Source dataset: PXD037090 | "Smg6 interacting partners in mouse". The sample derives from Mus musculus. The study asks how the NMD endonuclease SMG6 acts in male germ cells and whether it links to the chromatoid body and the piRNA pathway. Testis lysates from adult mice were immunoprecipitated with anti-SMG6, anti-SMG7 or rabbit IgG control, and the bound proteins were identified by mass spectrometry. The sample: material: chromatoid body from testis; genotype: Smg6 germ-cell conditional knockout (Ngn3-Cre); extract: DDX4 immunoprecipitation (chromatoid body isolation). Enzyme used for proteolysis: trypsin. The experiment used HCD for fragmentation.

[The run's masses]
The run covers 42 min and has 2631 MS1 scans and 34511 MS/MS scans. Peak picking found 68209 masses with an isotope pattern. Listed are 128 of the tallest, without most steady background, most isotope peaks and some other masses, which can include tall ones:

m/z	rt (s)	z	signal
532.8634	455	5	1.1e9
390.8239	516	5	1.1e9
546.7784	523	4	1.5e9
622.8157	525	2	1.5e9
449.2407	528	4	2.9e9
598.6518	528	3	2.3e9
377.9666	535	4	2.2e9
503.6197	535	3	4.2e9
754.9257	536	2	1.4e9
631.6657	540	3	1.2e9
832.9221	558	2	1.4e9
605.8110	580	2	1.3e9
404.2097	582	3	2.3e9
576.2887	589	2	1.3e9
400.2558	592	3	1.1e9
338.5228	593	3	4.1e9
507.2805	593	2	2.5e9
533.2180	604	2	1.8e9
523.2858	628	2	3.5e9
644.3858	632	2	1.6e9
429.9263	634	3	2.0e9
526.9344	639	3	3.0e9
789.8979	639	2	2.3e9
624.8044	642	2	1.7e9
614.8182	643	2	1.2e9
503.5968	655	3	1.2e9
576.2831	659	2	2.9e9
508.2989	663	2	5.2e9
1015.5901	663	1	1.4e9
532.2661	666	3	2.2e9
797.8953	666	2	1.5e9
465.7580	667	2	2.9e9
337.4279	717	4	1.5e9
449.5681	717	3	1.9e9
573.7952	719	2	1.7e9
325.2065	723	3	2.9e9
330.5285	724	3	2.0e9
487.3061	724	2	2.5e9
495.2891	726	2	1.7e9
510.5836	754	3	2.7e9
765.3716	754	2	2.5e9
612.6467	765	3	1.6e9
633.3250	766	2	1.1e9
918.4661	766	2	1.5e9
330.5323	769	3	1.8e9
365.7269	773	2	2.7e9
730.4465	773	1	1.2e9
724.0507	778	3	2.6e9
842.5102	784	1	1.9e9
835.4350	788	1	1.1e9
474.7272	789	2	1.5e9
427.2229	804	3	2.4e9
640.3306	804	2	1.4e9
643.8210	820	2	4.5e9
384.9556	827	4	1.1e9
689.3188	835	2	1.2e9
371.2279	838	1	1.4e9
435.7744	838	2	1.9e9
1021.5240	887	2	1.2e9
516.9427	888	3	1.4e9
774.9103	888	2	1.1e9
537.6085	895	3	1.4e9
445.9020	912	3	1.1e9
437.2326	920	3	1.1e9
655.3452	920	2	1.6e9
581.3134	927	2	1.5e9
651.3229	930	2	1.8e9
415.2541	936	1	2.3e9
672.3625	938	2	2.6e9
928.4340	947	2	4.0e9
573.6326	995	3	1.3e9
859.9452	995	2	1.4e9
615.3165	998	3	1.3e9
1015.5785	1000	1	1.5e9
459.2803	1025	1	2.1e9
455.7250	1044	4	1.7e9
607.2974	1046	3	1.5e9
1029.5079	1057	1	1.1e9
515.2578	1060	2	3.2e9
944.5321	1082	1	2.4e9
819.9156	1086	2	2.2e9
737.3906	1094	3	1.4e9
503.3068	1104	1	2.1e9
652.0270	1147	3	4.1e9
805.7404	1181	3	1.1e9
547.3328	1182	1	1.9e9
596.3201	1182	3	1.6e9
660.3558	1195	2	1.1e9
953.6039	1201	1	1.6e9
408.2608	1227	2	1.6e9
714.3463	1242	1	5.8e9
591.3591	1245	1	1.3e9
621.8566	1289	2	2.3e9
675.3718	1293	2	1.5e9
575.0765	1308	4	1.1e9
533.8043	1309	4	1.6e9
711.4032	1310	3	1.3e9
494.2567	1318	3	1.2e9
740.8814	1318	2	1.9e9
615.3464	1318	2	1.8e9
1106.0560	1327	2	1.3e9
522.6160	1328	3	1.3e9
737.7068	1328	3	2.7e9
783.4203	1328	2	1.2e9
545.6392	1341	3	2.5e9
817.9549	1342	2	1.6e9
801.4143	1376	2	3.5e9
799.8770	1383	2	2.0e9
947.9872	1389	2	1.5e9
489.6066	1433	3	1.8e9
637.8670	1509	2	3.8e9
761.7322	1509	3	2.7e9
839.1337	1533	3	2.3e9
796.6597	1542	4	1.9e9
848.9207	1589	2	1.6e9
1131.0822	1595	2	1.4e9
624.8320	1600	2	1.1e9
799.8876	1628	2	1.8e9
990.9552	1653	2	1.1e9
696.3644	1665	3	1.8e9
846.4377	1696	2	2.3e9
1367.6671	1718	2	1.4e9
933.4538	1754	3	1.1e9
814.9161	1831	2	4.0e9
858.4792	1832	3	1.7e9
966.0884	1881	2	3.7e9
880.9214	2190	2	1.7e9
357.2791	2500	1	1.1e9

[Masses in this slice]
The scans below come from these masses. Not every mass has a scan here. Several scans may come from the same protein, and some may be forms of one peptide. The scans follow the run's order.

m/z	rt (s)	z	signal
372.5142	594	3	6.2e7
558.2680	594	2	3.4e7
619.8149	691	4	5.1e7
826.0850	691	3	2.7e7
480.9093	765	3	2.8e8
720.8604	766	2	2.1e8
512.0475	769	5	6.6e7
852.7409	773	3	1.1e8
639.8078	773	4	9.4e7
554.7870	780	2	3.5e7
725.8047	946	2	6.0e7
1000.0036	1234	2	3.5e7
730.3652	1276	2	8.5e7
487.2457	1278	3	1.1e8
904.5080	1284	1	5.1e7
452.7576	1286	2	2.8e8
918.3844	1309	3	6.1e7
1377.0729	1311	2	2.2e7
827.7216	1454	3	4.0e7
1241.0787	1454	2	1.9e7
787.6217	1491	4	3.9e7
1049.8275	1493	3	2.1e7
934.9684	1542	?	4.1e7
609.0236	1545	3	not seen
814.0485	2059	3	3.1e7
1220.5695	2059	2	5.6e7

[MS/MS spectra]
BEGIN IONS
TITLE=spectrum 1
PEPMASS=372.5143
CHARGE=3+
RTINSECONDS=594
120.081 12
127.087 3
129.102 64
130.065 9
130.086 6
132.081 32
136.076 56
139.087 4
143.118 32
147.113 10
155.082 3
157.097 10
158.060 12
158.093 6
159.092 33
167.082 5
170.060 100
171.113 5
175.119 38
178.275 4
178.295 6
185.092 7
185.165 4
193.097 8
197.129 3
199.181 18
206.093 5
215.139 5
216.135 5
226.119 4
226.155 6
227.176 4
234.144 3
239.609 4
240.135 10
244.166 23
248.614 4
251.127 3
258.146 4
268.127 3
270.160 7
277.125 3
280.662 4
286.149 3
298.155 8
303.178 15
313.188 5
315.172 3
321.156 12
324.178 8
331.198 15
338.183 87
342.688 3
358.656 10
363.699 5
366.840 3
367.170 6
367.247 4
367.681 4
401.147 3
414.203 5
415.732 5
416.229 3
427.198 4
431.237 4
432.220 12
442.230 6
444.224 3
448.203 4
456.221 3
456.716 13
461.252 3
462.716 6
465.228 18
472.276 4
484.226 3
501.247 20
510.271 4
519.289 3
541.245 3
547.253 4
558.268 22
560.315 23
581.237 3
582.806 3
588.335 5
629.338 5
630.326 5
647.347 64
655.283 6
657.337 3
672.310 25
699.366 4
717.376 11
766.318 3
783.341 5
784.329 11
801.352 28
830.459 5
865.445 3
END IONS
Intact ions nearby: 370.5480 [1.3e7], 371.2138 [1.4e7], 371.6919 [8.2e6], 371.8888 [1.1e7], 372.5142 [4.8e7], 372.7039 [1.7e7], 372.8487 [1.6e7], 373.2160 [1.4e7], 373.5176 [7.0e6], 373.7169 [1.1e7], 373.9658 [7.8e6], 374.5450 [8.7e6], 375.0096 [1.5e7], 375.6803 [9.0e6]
Labelled peaks:
* 175.12 = y1
* 338.18 = y2
* 501.25 = y3
* 251.13 = y3(2+)
* 672.31 = y5
* 801.35 = y6
* 465.23 = y7(2+)
* 158.09 = b2(2+)
* 444.22 = b3
* 558.27 = b4
* 321.16 = y2-17
* 655.28 = y5-17
* 783.34 = y6-18
* 784.33 = y6-17
* 456.22 = y7-18(2+)
* 456.72 = y7-17(2+)
* 298.16 = b2-17
* 427.20 = b3-17
* 541.25 = b4-17
* 416.23 = a3
* 366.84 = p-17(3+)
* 136.08 = Imm-Y
* 159.09 = Imm-W
Ranking:
  WKENGYYR [very high]
Protein: Tudor domain-containing protein 6 (Tdrd6, P61407)

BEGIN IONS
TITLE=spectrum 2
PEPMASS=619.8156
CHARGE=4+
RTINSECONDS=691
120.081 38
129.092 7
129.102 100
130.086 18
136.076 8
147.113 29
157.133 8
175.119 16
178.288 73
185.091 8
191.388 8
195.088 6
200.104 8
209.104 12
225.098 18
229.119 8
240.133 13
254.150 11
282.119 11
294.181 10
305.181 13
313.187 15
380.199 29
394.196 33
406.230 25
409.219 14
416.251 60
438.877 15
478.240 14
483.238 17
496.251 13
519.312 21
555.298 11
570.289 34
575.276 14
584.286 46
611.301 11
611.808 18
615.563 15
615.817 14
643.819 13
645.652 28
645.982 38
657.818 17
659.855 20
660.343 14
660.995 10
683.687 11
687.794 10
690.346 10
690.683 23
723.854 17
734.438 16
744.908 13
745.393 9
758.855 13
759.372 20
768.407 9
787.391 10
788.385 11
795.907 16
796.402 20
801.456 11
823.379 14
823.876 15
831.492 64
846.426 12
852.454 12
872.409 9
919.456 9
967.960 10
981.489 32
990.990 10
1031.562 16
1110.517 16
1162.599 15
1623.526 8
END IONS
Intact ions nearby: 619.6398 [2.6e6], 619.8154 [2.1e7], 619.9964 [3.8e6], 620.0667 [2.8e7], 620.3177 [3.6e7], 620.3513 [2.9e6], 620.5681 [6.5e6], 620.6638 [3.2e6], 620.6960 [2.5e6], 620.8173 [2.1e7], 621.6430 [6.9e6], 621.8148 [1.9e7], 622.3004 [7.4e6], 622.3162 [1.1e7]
Labelled peaks:
* 147.11 = y1
* 305.18 = y3
* 406.23 = y4
* 519.31 = y5
* 734.44 = y7
* 831.49 = y8
* 416.25 = y8(2+)
* 1031.56 = y10
* 1162.60 = y11
* 795.91 = y15(2+)
* 990.99 = y19(2+)
* 661.00 = y19(3+)
* 759.37 = y22(3+)
* 788.39 = y23(3+)
* 409.22 = b4
* 496.25 = b5
* 787.39 = b8
* 394.20 = b8(2+)
* 584.29 = b12(2+)
* 657.82 = b13(2+)
* 438.88 = b13(3+)
* 758.86 = b15(2+)
* 823.38 = b16(2+)
* 129.10 = y1-18
* 130.09 = y1-17
* 254.15 = b3-18
* 478.24 = b5-18
* 575.28 = b12-18(2+)
* 615.56 = p-17(4+)
* 185.09 = SP internal
* 195.09 = GH internal
* 209.10 = AH internal
* 225.10 = HS internal
* 282.12 = SGH internal
* 313.19 = PSK internal
* 120.08 = Imm-F
* 615.82 = p-17(4+) isotope
* 796.40 = y15(2+) isotope
* 823.88 = b16(2+) isotope
Ranking:
  LSAHSPGHVSGHFMAEPSKITSAK [very high]
Protein: Tudor domain-containing protein 6 (Tdrd6, P61407)

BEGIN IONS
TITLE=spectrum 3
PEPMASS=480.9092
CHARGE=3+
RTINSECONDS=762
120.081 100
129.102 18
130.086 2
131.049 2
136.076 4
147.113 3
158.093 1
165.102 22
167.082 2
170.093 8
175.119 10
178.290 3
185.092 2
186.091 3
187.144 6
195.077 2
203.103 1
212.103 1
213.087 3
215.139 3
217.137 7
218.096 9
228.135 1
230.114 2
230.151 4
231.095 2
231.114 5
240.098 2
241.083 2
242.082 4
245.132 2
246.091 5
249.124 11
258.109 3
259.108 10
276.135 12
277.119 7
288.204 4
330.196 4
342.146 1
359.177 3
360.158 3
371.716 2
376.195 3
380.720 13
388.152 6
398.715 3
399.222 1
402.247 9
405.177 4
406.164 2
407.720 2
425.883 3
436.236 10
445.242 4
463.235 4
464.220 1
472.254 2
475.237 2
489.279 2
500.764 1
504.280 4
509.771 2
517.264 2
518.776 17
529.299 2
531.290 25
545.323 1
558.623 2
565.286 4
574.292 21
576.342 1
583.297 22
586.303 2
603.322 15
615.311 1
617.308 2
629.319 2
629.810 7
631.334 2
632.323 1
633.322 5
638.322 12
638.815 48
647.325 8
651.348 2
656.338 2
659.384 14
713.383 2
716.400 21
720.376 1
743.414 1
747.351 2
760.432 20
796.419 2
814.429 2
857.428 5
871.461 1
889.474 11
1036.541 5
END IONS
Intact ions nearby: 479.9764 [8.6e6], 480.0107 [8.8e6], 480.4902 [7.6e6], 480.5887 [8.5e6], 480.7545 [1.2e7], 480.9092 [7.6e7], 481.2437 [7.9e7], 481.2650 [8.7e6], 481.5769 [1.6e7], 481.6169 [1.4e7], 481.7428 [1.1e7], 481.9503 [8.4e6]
Labelled peaks:
* 175.12 = y1
* 288.20 = y2
* 402.25 = y3
* 531.29 = y4
* 659.38 = y5
* 330.20 = y5(2+)
* 760.43 = y6
* 380.72 = y6(2+)
* 889.47 = y7
* 445.24 = y7(2+)
* 1036.54 = y8
* 518.78 = y8(2+)
* 583.30 = y9(2+)
* 647.33 = y10(2+)
* 276.14 = b2
* 405.18 = b3
* 158.09 = y1-17
* 371.72 = y6-18(2+)
* 871.46 = y7-18
* 436.24 = y7-18(2+)
* 509.77 = y8-18(2+)
* 574.29 = y9-18(2+)
* 638.32 = y10-18(2+)
* 638.82 = y10-17(2+)
* 259.11 = b2-17
* 388.15 = b3-17
* 475.24 = p-17(3+)
* 228.14 = NI internal
* 230.11 = QE-28 internal
* 230.15 = TK internal
* 240.10 = QE-18 internal
* 249.12 = EF-28 internal
* 258.11 = QE internal
* 277.12 = EF internal
* 406.16 = EFE internal
* 120.08 = Imm-F
Ranking:
  FQEFETKENIR [very high]
Protein: Tudor domain-containing protein 6 (Tdrd6, P61407)

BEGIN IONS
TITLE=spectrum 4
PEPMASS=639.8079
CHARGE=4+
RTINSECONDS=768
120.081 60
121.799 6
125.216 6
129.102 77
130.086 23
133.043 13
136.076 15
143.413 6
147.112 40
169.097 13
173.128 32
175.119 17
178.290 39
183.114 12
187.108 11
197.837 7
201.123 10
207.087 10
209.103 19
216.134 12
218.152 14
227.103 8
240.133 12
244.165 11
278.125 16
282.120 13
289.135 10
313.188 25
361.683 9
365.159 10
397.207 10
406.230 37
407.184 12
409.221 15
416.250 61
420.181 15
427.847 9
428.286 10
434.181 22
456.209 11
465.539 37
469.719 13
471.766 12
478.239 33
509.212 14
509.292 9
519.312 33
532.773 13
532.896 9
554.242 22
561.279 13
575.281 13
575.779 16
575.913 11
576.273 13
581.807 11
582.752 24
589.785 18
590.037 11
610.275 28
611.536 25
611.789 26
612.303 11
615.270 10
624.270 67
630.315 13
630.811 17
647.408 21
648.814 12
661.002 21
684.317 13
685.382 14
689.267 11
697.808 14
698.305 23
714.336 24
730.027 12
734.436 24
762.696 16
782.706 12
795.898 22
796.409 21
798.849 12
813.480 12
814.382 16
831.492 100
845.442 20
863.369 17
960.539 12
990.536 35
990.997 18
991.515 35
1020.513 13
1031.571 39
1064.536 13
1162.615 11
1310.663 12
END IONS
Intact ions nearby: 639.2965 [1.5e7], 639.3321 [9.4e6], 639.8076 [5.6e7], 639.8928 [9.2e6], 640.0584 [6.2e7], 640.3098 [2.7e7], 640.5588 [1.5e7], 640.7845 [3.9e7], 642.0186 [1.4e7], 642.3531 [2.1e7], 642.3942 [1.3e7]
Compared with scan 2, this peptide measures about 79.97 Da heavier. Recurring here: scan 2's y7, y8, y8(2+), y10, y11, y15(2+), y19(2+) and y19(3+). Shifted by that mass, divided by the ion's charge: that scan's b8(2+) to 434.18, b12(2+) to 624.27, b13(2+) to 697.81, b13(3+) to 465.54, b15(2+) to 798.85.
Labelled peaks:
* 147.11 = y1
* 218.15 = y2
* 406.23 = y4
* 519.31 = y5
* 647.41 = y6
* 734.44 = y7
* 831.49 = y8
* 416.25 = y8(2+)
* 960.54 = y9
* 1031.57 = y10
* 1162.62 = y11
* 581.81 = y11(2+)
* 795.90 = y15(2+)
* 845.44 = y16(2+)
* 991.00 = y19(2+)
* 661.00 = y19(3+)
* 611.54 = y23(4+)
* 201.12 = b2
* 409.22 = b4
* 434.18 = b8(2+)
* 624.27 = b12(2+)
* 697.81 = b13(2+)
* 465.54 = b13(3+)
* 509.21 = b14(3+)
* 798.85 = b15(2+)
* 532.90 = b15(3+)
* 863.37 = b16(2+)
* 575.91 = b16(3+)
* 129.10 = y1-18
* 130.09 = y1-17
* 813.48 = y8-18
* 471.77 = y9-18(2+)
* 183.11 = b2-18
* 478.24 = b5-98
* 575.28 = b12-98(2+)
* 615.27 = b12-18(2+)
* 648.81 = b13-98(2+)
* 714.34 = b14-98(2+)
* 814.38 = b16-98(2+)
* 173.13 = a2
* 244.17 = a3
* 169.10 = VS-18 internal
* 187.11 = VS internal
* 209.10 = AH internal
* 216.13 = SK internal
* 227.10 = EP internal
* 282.12 = SGH internal
* 313.19 = PSK internal
* 120.08 = Imm-F
* 575.78 = b12-98(2+) isotope
* 611.79 = y23(4+) isotope
* 698.31 = b13(2+) isotope
Ranking:
  LSAHS(+79.97)PGHVSGHFMAEPSKITSAK [high]
Protein: Tudor domain-containing protein 6 (Tdrd6, P61407)

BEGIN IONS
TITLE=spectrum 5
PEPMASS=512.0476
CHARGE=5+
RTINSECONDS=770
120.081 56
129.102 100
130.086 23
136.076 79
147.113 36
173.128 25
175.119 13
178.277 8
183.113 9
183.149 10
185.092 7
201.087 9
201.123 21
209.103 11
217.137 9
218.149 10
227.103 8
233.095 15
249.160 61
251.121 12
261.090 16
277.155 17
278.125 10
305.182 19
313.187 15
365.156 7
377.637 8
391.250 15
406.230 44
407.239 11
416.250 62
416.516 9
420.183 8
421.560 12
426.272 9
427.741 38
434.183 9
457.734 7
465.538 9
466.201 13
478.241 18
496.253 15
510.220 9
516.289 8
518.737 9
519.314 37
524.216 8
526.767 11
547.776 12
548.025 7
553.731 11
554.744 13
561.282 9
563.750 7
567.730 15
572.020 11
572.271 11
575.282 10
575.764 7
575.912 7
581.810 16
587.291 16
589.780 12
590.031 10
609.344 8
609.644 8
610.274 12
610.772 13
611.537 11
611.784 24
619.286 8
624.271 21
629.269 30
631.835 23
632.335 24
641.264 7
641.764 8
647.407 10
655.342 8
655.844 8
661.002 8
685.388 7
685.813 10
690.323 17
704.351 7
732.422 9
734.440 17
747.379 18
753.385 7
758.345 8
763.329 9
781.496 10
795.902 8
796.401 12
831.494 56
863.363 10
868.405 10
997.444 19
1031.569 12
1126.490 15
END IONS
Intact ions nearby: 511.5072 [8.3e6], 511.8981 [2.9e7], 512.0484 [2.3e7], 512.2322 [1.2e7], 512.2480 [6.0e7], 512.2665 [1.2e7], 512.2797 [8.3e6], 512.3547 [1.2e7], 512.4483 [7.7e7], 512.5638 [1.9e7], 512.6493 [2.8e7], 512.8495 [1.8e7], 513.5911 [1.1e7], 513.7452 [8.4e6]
The same neutral mass as scan 4, in a different charge state and at about the same time. Shared peaks include scan 4's y6, y7, y8, y8(2+), y10, y11(2+), y15(2+) and y19(3+).
Labelled peaks:
* 147.11 = y1
* 218.15 = y2
* 305.18 = y3
* 406.23 = y4
* 519.31 = y5
* 647.41 = y6
* 734.44 = y7
* 831.49 = y8
* 416.25 = y8(2+)
* 1031.57 = y10
* 516.29 = y10(2+)
* 581.81 = y11(2+)
* 655.34 = y12(2+)
* 795.90 = y15(2+)
* 609.64 = y17(3+)
* 661.00 = y19(3+)
* 201.12 = b2
* 434.18 = b8(2+)
* 624.27 = b12(2+)
* 416.52 = b12(3+)
* 465.54 = b13(3+)
* 763.33 = b14(2+)
* 863.36 = b16(2+)
* 575.91 = b16(3+)
* 129.10 = y1-18
* 130.09 = y1-17
* 183.11 = b2-18
* 478.24 = b5-98
* 575.28 = b12-98(2+)
* 173.13 = a2
* 313.19 = PSK internal
* 426.27 = PSKI internal
* 120.08 = Imm-F
* 655.84 = y12(2+) isotope
* 796.40 = y15(2+) isotope
Ranking:
  LSAHS(+79.97)PGHVSGHFMAEPSKITSAK [moderate]
Protein: Tudor domain-containing protein 6 (Tdrd6, P61407), if the peptide is right

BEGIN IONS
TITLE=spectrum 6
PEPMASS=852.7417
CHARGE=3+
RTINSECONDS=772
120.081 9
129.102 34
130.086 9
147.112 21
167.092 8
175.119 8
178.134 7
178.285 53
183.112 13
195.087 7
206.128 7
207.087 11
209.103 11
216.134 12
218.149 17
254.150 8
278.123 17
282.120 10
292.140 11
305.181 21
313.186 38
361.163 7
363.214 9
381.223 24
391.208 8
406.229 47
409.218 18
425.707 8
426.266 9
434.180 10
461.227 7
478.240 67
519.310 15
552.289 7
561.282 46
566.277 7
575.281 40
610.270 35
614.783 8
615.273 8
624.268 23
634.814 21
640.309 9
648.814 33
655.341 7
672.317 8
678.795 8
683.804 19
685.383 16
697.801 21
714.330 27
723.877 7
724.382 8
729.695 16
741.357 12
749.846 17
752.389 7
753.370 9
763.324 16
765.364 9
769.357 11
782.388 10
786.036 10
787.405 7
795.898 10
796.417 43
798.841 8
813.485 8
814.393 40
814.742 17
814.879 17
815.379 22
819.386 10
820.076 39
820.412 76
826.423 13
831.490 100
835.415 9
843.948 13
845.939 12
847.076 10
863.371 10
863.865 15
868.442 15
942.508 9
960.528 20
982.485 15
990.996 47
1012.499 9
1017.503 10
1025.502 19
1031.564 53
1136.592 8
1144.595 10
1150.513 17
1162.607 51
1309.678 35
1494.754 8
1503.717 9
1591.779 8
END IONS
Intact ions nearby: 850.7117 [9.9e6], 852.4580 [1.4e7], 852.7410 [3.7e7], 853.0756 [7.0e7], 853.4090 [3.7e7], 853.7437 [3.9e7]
The same neutral mass as scan 4, in a different charge state and at about the same time. Shared peaks include scan 4's y4, y5, y8, y9, y10, y11, y15(2+) and y19(2+).
Labelled peaks:
* 147.11 = y1
* 218.15 = y2
* 305.18 = y3
* 406.23 = y4
* 519.31 = y5
* 831.49 = y8
* 960.53 = y9
* 1031.56 = y10
* 1162.61 = y11
* 1309.68 = y12
* 655.34 = y12(2+)
* 723.88 = y13(2+)
* 752.39 = y14(2+)
* 795.90 = y15(2+)
* 991.00 = y19(2+)
* 786.04 = y22(3+)
* 409.22 = b4
* 434.18 = b8(2+)
* 624.27 = b12(2+)
* 697.80 = b13(2+)
* 763.32 = b14(2+)
* 798.84 = b15(2+)
* 863.37 = b16(2+)
* 129.10 = y1-18
* 130.09 = y1-17
* 813.49 = y8-18
* 1144.60 = y11-18
* 982.49 = y19-17(2+)
* 1025.50 = y20-98(2+)
* 183.11 = b2-18
* 254.15 = b3-18
* 391.21 = b4-18
* 478.24 = b5-98
* 868.44 = b9-98
* 1012.50 = b11-98
* 575.28 = b12-98(2+)
* 648.81 = b13-98(2+)
* 714.33 = b14-98(2+)
* 749.85 = b15-98(2+)
* 381.22 = a4
* 820.08 = p-98(3+)
* 167.09 = GH-28 internal
* 195.09 = GH internal
* 209.10 = AH internal
* 216.13 = SK internal
* 282.12 = SGH internal
* 292.14 = PGH internal
* 313.19 = PSK internal
* 426.27 = PSKI internal
* 120.08 = Imm-F
* 724.38 = y13(2+) isotope
* 820.41 = p-98(3+) isotope
Ranking:
  LSAHS(+79.97)PGHVSGHFMAEPSKITSAK [very high]
Protein: Tudor domain-containing protein 6 (Tdrd6, P61407)

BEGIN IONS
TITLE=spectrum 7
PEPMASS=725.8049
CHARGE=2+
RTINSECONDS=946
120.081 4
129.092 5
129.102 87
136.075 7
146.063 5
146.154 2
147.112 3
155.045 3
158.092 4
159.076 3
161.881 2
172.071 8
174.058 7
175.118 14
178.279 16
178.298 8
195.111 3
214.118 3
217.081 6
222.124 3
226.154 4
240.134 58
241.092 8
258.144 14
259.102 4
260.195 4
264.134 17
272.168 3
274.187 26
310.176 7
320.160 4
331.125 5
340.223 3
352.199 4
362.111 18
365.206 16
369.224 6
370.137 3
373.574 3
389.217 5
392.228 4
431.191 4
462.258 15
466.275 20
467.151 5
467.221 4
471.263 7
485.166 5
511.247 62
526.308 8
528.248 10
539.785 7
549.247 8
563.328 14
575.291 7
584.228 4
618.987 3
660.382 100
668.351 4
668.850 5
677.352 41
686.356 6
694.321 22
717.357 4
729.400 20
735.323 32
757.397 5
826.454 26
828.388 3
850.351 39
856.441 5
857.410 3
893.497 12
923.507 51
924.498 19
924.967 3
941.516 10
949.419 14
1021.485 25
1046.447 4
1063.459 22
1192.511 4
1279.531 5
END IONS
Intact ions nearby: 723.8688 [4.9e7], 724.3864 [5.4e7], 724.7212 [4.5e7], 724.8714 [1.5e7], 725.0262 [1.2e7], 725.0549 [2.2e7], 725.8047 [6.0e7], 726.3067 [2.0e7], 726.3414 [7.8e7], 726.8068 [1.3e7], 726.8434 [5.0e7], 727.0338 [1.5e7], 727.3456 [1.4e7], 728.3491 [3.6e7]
Labelled peaks:
* 175.12 = y1
* 274.19 = y2
* 389.22 = y3
* 549.25 = y4
* 735.32 = y5
* 850.35 = y6
* 949.42 = y7
* 1063.46 = y8
* 1192.51 = y9
* 1279.53 = y10
* 172.07 = b2
* 259.10 = b3
* 158.09 = y1-17
* 1046.45 = y8-17
* 155.05 = b2-17
* 241.09 = b3-18
* 370.14 = b4-18
* 485.17 = b5-17
* 584.23 = b6-17
Ranking:
  GNSENVDWC(+57.02)DVR [very high]
Protein: Tudor domain-containing protein 6 (Tdrd6, P61407)

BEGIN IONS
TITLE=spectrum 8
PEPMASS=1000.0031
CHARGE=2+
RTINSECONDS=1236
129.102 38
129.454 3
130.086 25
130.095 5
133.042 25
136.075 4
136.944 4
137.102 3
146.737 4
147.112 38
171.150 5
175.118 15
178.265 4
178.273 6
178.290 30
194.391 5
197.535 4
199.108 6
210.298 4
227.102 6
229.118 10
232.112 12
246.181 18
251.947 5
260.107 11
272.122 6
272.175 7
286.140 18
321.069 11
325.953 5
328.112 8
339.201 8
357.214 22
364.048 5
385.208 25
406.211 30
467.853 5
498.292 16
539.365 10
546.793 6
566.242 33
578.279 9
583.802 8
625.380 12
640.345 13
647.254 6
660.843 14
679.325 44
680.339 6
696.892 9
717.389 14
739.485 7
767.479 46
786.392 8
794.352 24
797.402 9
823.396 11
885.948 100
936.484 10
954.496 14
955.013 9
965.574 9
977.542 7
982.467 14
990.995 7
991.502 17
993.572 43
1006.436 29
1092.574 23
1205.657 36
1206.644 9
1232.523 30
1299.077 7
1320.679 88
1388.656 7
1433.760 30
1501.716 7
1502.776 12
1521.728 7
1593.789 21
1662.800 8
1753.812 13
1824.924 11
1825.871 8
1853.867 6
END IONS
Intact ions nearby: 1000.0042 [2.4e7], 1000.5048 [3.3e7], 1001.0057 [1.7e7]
Labelled peaks:
* 147.11 = y1
* 246.18 = y2
* 406.21 = y3
* 566.24 = y4
* 679.33 = y5
* 794.35 = y6
* 1006.44 = y8
* 1232.52 = y10
* 1501.72 = y12
* 885.95 = y15(2+)
* 229.12 = b2
* 286.14 = b3
* 385.21 = b4
* 498.29 = b5
* 767.48 = b7
* 993.57 = b9
* 1205.66 = b11
* 1320.68 = b12
* 660.84 = b12(2+)
* 1433.76 = b13
* 717.39 = b13(2+)
* 1593.79 = b14
* 797.40 = b14(2+)
* 1753.81 = b15
* 129.10 = y1-18
* 130.09 = y1-17
* 357.21 = a4
* 739.49 = a7
* 965.57 = a9
* 991.00 = p-18(2+)
* 991.50 = p-17(2+)
* 199.11 = PE-28 internal
* 227.10 = PE internal
* 232.11 = C(+57.02)V-28 internal
* 260.11 = C(+57.02)V internal
* 272.12 = DGV internal
* 321.07 = C(+57.02)C(+57.02) internal
* 328.11 = PDD internal
* 133.04 = Imm-C(cam)
Ranking:
  LDGVILRPEPDDLC(+57.02)C(+57.02)VK [very high]
Protein: Tudor domain-containing protein 6 (Tdrd6, P61407)

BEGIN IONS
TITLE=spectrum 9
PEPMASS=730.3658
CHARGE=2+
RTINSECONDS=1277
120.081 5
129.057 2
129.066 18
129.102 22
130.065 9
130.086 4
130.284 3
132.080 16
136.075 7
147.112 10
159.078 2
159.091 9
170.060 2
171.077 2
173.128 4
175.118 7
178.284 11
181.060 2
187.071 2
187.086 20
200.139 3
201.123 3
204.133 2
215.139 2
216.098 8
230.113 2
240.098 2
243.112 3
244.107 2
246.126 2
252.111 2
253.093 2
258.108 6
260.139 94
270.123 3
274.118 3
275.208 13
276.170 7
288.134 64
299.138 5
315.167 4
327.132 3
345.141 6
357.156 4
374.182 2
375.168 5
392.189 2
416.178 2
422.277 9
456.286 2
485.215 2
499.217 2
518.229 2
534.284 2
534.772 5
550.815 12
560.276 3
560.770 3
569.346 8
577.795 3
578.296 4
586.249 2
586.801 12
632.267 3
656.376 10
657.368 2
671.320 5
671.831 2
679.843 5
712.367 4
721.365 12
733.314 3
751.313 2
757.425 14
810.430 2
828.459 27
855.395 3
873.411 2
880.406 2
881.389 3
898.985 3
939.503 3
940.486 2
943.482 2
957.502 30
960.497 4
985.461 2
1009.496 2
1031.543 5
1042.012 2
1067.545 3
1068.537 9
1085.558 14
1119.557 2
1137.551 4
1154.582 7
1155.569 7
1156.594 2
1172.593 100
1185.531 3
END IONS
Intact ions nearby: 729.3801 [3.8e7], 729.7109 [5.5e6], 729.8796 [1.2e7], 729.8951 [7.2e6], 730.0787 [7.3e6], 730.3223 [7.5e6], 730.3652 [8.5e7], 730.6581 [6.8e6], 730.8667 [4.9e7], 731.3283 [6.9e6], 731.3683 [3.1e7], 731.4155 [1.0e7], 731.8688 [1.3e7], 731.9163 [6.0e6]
Labelled peaks:
* 147.11 = y1
* 275.21 = y2
* 422.28 = y3
* 569.35 = y4
* 656.38 = y5
* 757.43 = y6
* 828.46 = y7
* 957.50 = y8
* 1085.56 = y9
* 1172.59 = y10
* 586.80 = y10(2+)
* 679.84 = y11(2+)
* 288.13 = b2
* 375.17 = b3
* 632.27 = b5
* 1185.53 = b10
* 129.10 = y1-18
* 130.09 = y1-17
* 939.50 = y8-18
* 940.49 = y8-17
* 1067.55 = y9-18
* 1068.54 = y9-17
* 534.28 = y9-18(2+)
* 534.77 = y9-17(2+)
* 1154.58 = y10-18
* 1155.57 = y10-17
* 577.80 = y10-18(2+)
* 671.32 = y11-17(2+)
* 270.12 = b2-18
* 357.16 = b3-18
* 485.22 = b4-18
* 260.14 = a2
* 721.37 = p-18(2+)
* 216.10 = SQ internal
* 230.11 = QE-28 internal
* 240.10 = QE-18 internal
* 246.13 = WS-28 internal
* 258.11 = QE internal
* 274.12 = WS internal
* 276.17 = FK internal
* 327.13 = SQE-18 internal
* 345.14 = SQE internal
* 416.18 = SQEA internal
* 120.08 = Imm-F
* 159.09 = Imm-W
Ranking:
  TWSQEATSFFKK [very high]
Protein: Tudor domain-containing protein 6 (Tdrd6, P61407)

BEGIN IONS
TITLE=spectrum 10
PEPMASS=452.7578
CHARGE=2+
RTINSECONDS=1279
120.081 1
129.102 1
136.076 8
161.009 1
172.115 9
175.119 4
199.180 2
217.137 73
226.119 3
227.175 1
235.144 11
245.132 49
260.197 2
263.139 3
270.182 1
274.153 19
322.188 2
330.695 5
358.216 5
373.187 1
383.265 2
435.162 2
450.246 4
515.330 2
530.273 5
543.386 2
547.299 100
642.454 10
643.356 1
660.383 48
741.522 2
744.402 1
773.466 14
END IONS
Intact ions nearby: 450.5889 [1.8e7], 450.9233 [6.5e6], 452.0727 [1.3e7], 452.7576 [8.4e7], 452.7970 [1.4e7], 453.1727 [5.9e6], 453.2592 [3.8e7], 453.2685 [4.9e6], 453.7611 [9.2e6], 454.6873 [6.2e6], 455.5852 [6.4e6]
Labelled peaks:
* 175.12 = y1
* 322.19 = y2
* 450.25 = y3
* 547.30 = y4
* 274.15 = y4(2+)
* 660.38 = y5
* 330.70 = y5(2+)
* 773.47 = y6
* 245.13 = b2
* 358.22 = b3
* 530.27 = y4-17
* 643.36 = y5-17
* 217.14 = a2
* 199.18 = LL-28 internal
* 226.12 = PQ internal
* 227.18 = LL internal
* 373.19 = PQF internal
* 120.08 = Imm-F
Ranking:
  MLLPQFR [very high]
Protein: Tudor domain-containing protein 6 (Tdrd6, P61407)

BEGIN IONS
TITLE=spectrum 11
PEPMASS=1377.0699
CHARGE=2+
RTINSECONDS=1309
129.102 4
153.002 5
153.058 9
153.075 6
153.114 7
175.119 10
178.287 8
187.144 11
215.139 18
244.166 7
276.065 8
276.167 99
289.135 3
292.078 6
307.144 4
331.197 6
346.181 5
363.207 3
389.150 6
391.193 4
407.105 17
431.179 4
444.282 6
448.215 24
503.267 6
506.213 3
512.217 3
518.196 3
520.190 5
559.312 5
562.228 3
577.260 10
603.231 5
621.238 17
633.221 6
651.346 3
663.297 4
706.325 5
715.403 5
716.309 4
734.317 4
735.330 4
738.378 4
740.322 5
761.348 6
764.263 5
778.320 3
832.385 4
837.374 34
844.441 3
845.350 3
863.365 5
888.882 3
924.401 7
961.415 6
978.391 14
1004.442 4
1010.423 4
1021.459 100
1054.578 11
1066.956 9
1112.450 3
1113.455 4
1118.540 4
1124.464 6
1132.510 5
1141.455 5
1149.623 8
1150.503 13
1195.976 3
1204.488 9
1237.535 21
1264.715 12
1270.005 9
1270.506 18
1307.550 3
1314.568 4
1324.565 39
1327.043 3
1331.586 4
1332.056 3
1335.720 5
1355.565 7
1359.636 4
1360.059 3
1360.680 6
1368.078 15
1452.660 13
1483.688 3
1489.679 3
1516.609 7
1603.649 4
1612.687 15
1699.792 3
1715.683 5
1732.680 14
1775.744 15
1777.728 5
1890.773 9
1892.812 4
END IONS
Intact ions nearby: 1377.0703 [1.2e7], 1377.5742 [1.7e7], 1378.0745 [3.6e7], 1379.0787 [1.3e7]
Labelled peaks:
* 175.12 = y1
* 276.17 = y2
* 391.19 = y3
* 448.22 = y4
* 577.26 = y5
* 740.32 = y6
* 837.37 = y7
* 924.40 = y8
* 1021.46 = y9
* 1150.50 = y10
* 1237.54 = y11
* 1324.57 = y12
* 1452.66 = y13
* 1612.69 = y14
* 1775.74 = y15
* 1890.77 = y16
* 1010.42 = y17(2+)
* 1066.96 = y18(2+)
* 1124.46 = y19(2+)
* 1204.49 = y20(2+)
* 1270.01 = y21(2+)
* 215.14 = b2
* 346.18 = b3
* 506.21 = b4
* 621.24 = b5
* 734.32 = b6
* 863.37 = b7
* 978.39 = b8
* 1141.46 = b9
* 1516.61 = b12
* 1603.65 = b13
* 1732.68 = b14
* 1004.44 = y9-17
* 1307.55 = y12-17
* 1195.98 = y20-17(2+)
* 603.23 = b5-18
* 716.31 = b6-18
* 845.35 = b7-18
* 187.14 = a2
* 706.33 = a6
* 1113.46 = a9
* 1368.08 = p-18(2+)
* 276.07 = C(+57.02)D internal
* 289.14 = C(+57.02)K internal
* 292.08 = MC(+57.02) internal
* 389.15 = C(+57.02)DI internal
* 407.11 = MC(+57.02)D internal
* 518.20 = C(+57.02)DIE internal
* 520.19 = LMC(+57.02)D internal
* 1270.51 = y21(2+) isotope
Ranking:
  TLMC(+57.02)DIEDYC(+57.02)KSSEPSPYEGDTR [very high]
Protein: Tudor domain-containing protein 6 (Tdrd6, P61407)

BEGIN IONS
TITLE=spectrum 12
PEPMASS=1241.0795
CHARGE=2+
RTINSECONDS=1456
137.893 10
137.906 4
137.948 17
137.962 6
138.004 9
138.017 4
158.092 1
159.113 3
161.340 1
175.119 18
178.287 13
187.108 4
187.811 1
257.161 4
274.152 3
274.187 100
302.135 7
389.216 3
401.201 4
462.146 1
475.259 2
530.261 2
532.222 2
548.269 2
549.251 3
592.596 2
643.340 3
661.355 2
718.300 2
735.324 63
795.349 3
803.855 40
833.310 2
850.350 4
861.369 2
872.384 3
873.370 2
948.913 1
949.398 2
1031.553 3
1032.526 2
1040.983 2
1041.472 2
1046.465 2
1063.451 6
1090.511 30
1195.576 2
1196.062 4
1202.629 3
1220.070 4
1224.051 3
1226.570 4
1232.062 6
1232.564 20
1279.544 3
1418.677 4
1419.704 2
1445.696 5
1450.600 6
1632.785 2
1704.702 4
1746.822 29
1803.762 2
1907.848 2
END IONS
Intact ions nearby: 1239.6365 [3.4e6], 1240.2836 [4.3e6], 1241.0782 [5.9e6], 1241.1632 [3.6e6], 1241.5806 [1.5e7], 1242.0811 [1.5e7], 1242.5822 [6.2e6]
Relative to scan 7, this peptide measures about 1030.55 Da heavier. The peaks in common include that scan's y1, y2, y3, y4, y5, y6, y8 and y10. Shifted by that mass: scan 7's b2 to 1202.63 (b11 here).
Labelled peaks:
* 175.12 = y1
* 274.19 = y2
* 389.22 = y3
* 549.25 = y4
* 735.32 = y5
* 850.35 = y6
* 1063.45 = y8
* 1279.54 = y10
* 1450.60 = y12
* 803.86 = y13(2+)
* 861.37 = y14(2+)
* 1040.98 = y17(2+)
* 1090.51 = y18(2+)
* 187.11 = b2
* 302.14 = b3
* 401.20 = b4
* 548.27 = b5
* 661.36 = b6
* 1031.55 = b9
* 1202.63 = b11
* 1418.68 = b13
* 1746.82 = b16
* 158.09 = y1-17
* 257.16 = y2-17
* 532.22 = y4-17
* 718.30 = y5-17
* 795.35 = y13-17(2+)
* 1704.70 = y14-17
* 1803.76 = y15-17
* 530.26 = b5-18
* 643.34 = b6-18
* 159.11 = a2
* 1232.06 = p-18(2+)
* 1232.56 = p-17(2+)
* 462.15 = DWC(+57.02) internal
Ranking:
  SVDVFLVDRGNSENVDWC(+57.02)DVR [very high]
Protein: Tudor domain-containing protein 6 (Tdrd6, P61407)

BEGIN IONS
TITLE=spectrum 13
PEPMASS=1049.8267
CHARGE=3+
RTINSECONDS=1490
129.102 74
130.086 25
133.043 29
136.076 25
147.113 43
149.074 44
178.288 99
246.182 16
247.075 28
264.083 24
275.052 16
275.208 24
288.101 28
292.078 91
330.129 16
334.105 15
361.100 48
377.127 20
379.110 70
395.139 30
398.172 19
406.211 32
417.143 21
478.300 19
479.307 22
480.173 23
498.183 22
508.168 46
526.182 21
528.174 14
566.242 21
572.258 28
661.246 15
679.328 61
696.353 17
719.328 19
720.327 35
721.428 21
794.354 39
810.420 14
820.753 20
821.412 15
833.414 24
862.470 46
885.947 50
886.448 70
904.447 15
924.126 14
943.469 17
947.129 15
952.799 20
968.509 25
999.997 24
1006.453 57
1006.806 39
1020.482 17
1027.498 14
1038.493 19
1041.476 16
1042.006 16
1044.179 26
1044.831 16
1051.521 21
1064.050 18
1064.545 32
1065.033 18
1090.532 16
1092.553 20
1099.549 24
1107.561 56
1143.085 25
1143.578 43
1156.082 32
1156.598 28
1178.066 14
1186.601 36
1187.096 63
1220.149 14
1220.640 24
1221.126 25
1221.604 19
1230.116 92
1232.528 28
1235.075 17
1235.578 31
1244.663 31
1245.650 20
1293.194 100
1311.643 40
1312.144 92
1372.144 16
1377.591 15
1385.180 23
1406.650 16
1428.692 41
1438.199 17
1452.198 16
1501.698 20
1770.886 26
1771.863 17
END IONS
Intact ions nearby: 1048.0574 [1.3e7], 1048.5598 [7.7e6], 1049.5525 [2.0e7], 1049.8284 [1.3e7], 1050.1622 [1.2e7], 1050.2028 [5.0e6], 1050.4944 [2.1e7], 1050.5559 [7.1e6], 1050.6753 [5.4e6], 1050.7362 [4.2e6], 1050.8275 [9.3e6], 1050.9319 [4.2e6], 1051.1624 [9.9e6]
Compared with scan 8, the neutral mass is about 1148.47 Da heavier. The peaks in common include that scan's y1, y2, y3, y4, y5, y6, y10 and y15(2+). Moved by the same mass, divided by the ion's charge: that scan's b2 to 1377.59 (b12 here), b12(2+) to 1235.08 (b22(2+) here).
Labelled peaks:
* 147.11 = y1
* 246.18 = y2
* 406.21 = y3
* 566.24 = y4
* 679.33 = y5
* 794.35 = y6
* 1232.53 = y10
* 1770.89 = y15
* 885.95 = y15(2+)
* 1000.00 = y17(2+)
* 1064.05 = y18(2+)
* 1107.56 = y19(2+)
* 1143.09 = y20(2+)
* 1186.60 = y21(2+)
* 1230.12 = y22(2+)
* 1311.64 = y23(2+)
* 1385.18 = y24(2+)
* 1428.69 = y25(2+)
* 952.80 = y25(3+)
* 292.08 = b2
* 379.11 = b3
* 526.18 = b4
* 1377.59 = b12
* 1235.08 = b22(2+)
* 129.10 = y1-18
* 130.09 = y1-17
* 1221.60 = y22-17(2+)
* 361.10 = b3-18
* 508.17 = b4-18
* 264.08 = a2
* 498.18 = a4
* 377.13 = C(+57.02)SF-18 internal
* 395.14 = C(+57.02)SF internal
* 398.17 = SFY internal
* 133.04 = Imm-C(cam)
* 136.08 = Imm-Y
* 886.45 = y15(2+) isotope
* 1064.55 = y18(2+) isotope
* 1143.58 = y20(2+) isotope
* 1187.10 = y21(2+) isotope
* 1235.58 = b22(2+) isotope
* 1312.14 = y23(2+) isotope
Ranking:
  MC(+57.02)SFYSSASKLDGVILRPEPDDLC(+57.02)C(+57.02)VK [very high]
Protein: Tudor domain-containing protein 6 (Tdrd6, P61407)

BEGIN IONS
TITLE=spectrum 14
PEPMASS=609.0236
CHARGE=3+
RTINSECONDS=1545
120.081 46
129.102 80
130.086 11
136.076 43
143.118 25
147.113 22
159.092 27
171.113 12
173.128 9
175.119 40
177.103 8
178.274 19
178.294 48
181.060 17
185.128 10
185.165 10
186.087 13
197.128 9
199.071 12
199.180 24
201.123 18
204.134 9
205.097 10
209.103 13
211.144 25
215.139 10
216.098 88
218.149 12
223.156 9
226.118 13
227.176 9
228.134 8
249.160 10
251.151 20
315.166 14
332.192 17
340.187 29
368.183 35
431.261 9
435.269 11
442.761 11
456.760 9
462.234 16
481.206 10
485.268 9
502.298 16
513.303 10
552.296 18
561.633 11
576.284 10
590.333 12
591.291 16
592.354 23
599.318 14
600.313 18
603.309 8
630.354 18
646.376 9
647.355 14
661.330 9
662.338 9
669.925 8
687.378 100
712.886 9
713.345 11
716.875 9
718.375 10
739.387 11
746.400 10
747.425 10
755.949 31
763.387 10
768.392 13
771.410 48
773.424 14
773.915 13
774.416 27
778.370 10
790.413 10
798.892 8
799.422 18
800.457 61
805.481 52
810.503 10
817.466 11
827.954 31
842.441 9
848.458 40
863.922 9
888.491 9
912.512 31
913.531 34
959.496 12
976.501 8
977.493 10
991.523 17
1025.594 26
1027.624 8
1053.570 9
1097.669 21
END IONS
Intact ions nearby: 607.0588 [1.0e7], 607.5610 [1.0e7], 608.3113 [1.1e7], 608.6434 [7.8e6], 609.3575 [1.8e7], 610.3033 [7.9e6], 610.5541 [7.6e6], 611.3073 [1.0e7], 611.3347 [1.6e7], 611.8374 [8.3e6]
Labelled peaks:
* 147.11 = y1
* 218.15 = y2
* 332.19 = y3
* 431.26 = y4
* 502.30 = y5
* 630.35 = y6
* 687.38 = y7
* 800.46 = y8
* 913.53 = y9
* 1097.67 = y11
* 669.93 = y13(2+)
* 755.95 = y15(2+)
* 805.48 = y16(2+)
* 216.10 = b2
* 315.17 = b3
* 799.42 = b8
* 912.51 = b9
* 456.76 = b9(2+)
* 1025.59 = b10
* 513.30 = b10(2+)
* 747.43 = b15(2+)
* 129.10 = y1-18
* 130.09 = y1-17
* 201.12 = y2-17
* 485.27 = y5-17
* 199.07 = b2-17
Ranking:
  SQVGDLKALILGQAVNAK [very high]
Protein: Tudor domain-containing protein 6 (Tdrd6, P61407)

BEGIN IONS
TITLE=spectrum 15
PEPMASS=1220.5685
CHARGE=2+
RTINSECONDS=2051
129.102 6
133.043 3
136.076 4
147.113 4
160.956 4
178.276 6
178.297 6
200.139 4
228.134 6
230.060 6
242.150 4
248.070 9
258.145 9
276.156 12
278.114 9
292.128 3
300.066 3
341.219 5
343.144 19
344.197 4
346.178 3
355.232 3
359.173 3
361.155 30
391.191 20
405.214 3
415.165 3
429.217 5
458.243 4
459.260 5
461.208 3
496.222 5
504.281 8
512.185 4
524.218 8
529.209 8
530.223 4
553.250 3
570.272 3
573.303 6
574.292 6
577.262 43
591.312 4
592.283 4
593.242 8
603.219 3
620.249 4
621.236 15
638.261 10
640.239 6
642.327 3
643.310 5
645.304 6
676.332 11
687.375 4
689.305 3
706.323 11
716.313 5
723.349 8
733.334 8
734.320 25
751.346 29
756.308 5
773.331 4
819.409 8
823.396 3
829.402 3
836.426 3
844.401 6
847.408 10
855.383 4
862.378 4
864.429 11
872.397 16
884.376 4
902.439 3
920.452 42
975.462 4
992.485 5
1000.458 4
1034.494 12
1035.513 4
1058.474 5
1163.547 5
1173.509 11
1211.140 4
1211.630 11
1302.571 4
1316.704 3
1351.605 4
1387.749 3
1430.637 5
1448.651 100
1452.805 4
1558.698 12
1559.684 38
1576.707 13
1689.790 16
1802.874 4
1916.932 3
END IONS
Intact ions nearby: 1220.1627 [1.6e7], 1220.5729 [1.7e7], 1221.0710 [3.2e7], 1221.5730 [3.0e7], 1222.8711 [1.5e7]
Labelled peaks:
* 147.11 = y1
* 276.16 = y2
* 577.26 = y4
* 676.33 = y5
* 823.40 = y6
* 920.45 = y7
* 1034.49 = y8
* 1163.55 = y9
* 1351.61 = y11
* 1448.65 = y12
* 1576.71 = y13
* 1689.79 = y14
* 1802.87 = y15
* 1916.93 = y16
* 248.07 = b2
* 361.16 = b3
* 524.22 = b4
* 638.26 = b5
* 751.35 = b6
* 864.43 = b7
* 992.49 = b8
* 129.10 = y1-18
* 258.15 = y2-18
* 902.44 = y7-18
* 1430.64 = y12-18
* 716.31 = y12-17(2+)
* 1558.70 = y13-18
* 1559.68 = y13-17
* 230.06 = b2-18
* 343.14 = b3-18
* 620.25 = b5-18
* 621.24 = b5-17
* 733.33 = b6-18
* 734.32 = b6-17
* 847.41 = b7-17
* 975.46 = b8-17
* 133.04 = a1
* 496.22 = a4
* 723.35 = a6
* 200.14 = NL-28 internal
* 228.13 = NL internal
* 242.15 = IQ internal
* 278.11 = YN internal
* 341.22 = NLI internal
* 344.20 = PFV internal
* 355.23 = LIQ internal
* 359.17 = NPF internal
* 415.17 = PMGE internal
* 458.24 = NPFV internal
* 504.28 = LYNL internal
* 529.21 = PMGEN internal
* 530.22 = VWDE internal
* 645.30 = PFVWD internal
* 136.08 = Imm-Y
Ranking:
  C(+57.02)SLYNLIQPMGENPFVWDEK [very high]
Protein: Tudor domain-containing protein 6 (Tdrd6, P61407)

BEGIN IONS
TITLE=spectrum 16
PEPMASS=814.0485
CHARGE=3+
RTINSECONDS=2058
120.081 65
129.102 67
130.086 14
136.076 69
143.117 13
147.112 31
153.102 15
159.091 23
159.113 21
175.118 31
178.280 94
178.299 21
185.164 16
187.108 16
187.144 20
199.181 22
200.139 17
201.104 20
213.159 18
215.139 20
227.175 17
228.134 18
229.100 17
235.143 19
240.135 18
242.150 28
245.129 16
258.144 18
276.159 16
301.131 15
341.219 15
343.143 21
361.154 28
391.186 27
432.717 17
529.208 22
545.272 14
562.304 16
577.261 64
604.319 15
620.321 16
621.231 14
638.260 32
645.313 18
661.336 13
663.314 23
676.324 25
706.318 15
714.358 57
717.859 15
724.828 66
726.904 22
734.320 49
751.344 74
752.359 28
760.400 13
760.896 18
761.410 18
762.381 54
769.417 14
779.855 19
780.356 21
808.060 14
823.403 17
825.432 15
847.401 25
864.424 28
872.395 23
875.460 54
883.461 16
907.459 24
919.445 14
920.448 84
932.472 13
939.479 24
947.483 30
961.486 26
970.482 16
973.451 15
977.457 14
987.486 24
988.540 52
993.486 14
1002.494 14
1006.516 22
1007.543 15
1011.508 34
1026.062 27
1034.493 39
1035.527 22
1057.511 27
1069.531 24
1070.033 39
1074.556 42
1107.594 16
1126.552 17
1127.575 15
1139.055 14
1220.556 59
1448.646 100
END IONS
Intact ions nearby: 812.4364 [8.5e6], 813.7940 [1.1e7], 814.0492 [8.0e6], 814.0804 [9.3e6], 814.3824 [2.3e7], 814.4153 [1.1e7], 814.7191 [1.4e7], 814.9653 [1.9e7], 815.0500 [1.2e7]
The same neutral mass as scan 15, at another charge and at about the same time. The peaks in common include that scan's y1, y2, y4, y5, y6, y7, y8 and y12.
Labelled peaks:
* 147.11 = y1
* 276.16 = y2
* 391.19 = y3
* 577.26 = y4
* 676.32 = y5
* 823.40 = y6
* 920.45 = y7
* 1034.49 = y8
* 1448.65 = y12
* 724.83 = y12(2+)
* 361.15 = b3
* 638.26 = b5
* 751.34 = b6
* 864.42 = b7
* 129.10 = y1-18
* 130.09 = y1-17
* 258.14 = y2-18
* 779.86 = y13-18(2+)
* 780.36 = y13-17(2+)
* 343.14 = b3-18
* 621.23 = b5-17
* 734.32 = b6-17
* 847.40 = b7-17
* 341.22 = NLI internal
* 529.21 = PMGEN internal
* 120.08 = Imm-F
* 136.08 = Imm-Y
* 159.09 = Imm-W
Ranking:
  C(+57.02)SLYNLIQPMGENPFVWDEK [very high]
Protein: Tudor domain-containing protein 6 (Tdrd6, P61407)

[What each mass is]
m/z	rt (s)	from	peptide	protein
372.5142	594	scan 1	WKENGYYR	Tdrd6
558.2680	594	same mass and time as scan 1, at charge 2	WKENGYYR	Tdrd6
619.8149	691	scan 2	LSAHSPGHVSGHFMAEPSKITSAK	Tdrd6
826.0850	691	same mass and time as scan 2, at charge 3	LSAHSPGHVSGHFMAEPSKITSAK	Tdrd6
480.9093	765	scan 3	FQEFETKENIR	Tdrd6
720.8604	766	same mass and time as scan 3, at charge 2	FQEFETKENIR	Tdrd6
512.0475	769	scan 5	LSAHS(+79.97)PGHVSGHFMAEPSKITSAK (uncertain)	Tdrd6, if the peptide is right
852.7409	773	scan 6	LSAHS(+79.97)PGHVSGHFMAEPSKITSAK	Tdrd6
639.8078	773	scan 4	LSAHS(+79.97)PGHVSGHFMAEPSKITSAK	Tdrd6
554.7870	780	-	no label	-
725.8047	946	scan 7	GNSENVDWC(+57.02)DVR	Tdrd6
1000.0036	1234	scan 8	LDGVILRPEPDDLC(+57.02)C(+57.02)VK	Tdrd6
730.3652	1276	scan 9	TWSQEATSFFKK	Tdrd6
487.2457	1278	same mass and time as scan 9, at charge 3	TWSQEATSFFKK	Tdrd6
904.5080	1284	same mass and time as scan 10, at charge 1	MLLPQFR	Tdrd6
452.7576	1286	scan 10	MLLPQFR	Tdrd6
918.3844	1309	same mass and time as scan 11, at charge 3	TLMC(+57.02)DIEDYC(+57.02)KSSEPSPYEGDTR	Tdrd6
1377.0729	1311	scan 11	TLMC(+57.02)DIEDYC(+57.02)KSSEPSPYEGDTR	Tdrd6
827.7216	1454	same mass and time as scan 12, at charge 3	SVDVFLVDRGNSENVDWC(+57.02)DVR	Tdrd6
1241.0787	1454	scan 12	SVDVFLVDRGNSENVDWC(+57.02)DVR	Tdrd6
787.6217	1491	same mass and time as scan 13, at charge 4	MC(+57.02)SFYSSASKLDGVILRPEPDDLC(+57.02)C(+57.02)VK	Tdrd6
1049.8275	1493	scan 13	MC(+57.02)SFYSSASKLDGVILRPEPDDLC(+57.02)C(+57.02)VK	Tdrd6
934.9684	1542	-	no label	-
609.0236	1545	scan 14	SQVGDLKALILGQAVNAK	Tdrd6
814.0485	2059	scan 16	C(+57.02)SLYNLIQPMGENPFVWDEK	Tdrd6
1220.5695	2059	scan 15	C(+57.02)SLYNLIQPMGENPFVWDEK	Tdrd6

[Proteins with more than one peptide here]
- Scans 1, 2, 3, 4, 6, 7, 8, 9, 10, 11, 12, 13, 14, 15 and 16: 12 peptides of Tudor domain-containing protein 6 (Tdrd6, P61407). These scans cover residues 390-407, 526-560, 570-597, 617-628, 674-708, 803-825 and 886-905 of its 2134 residues. Scan 5 may belong here too.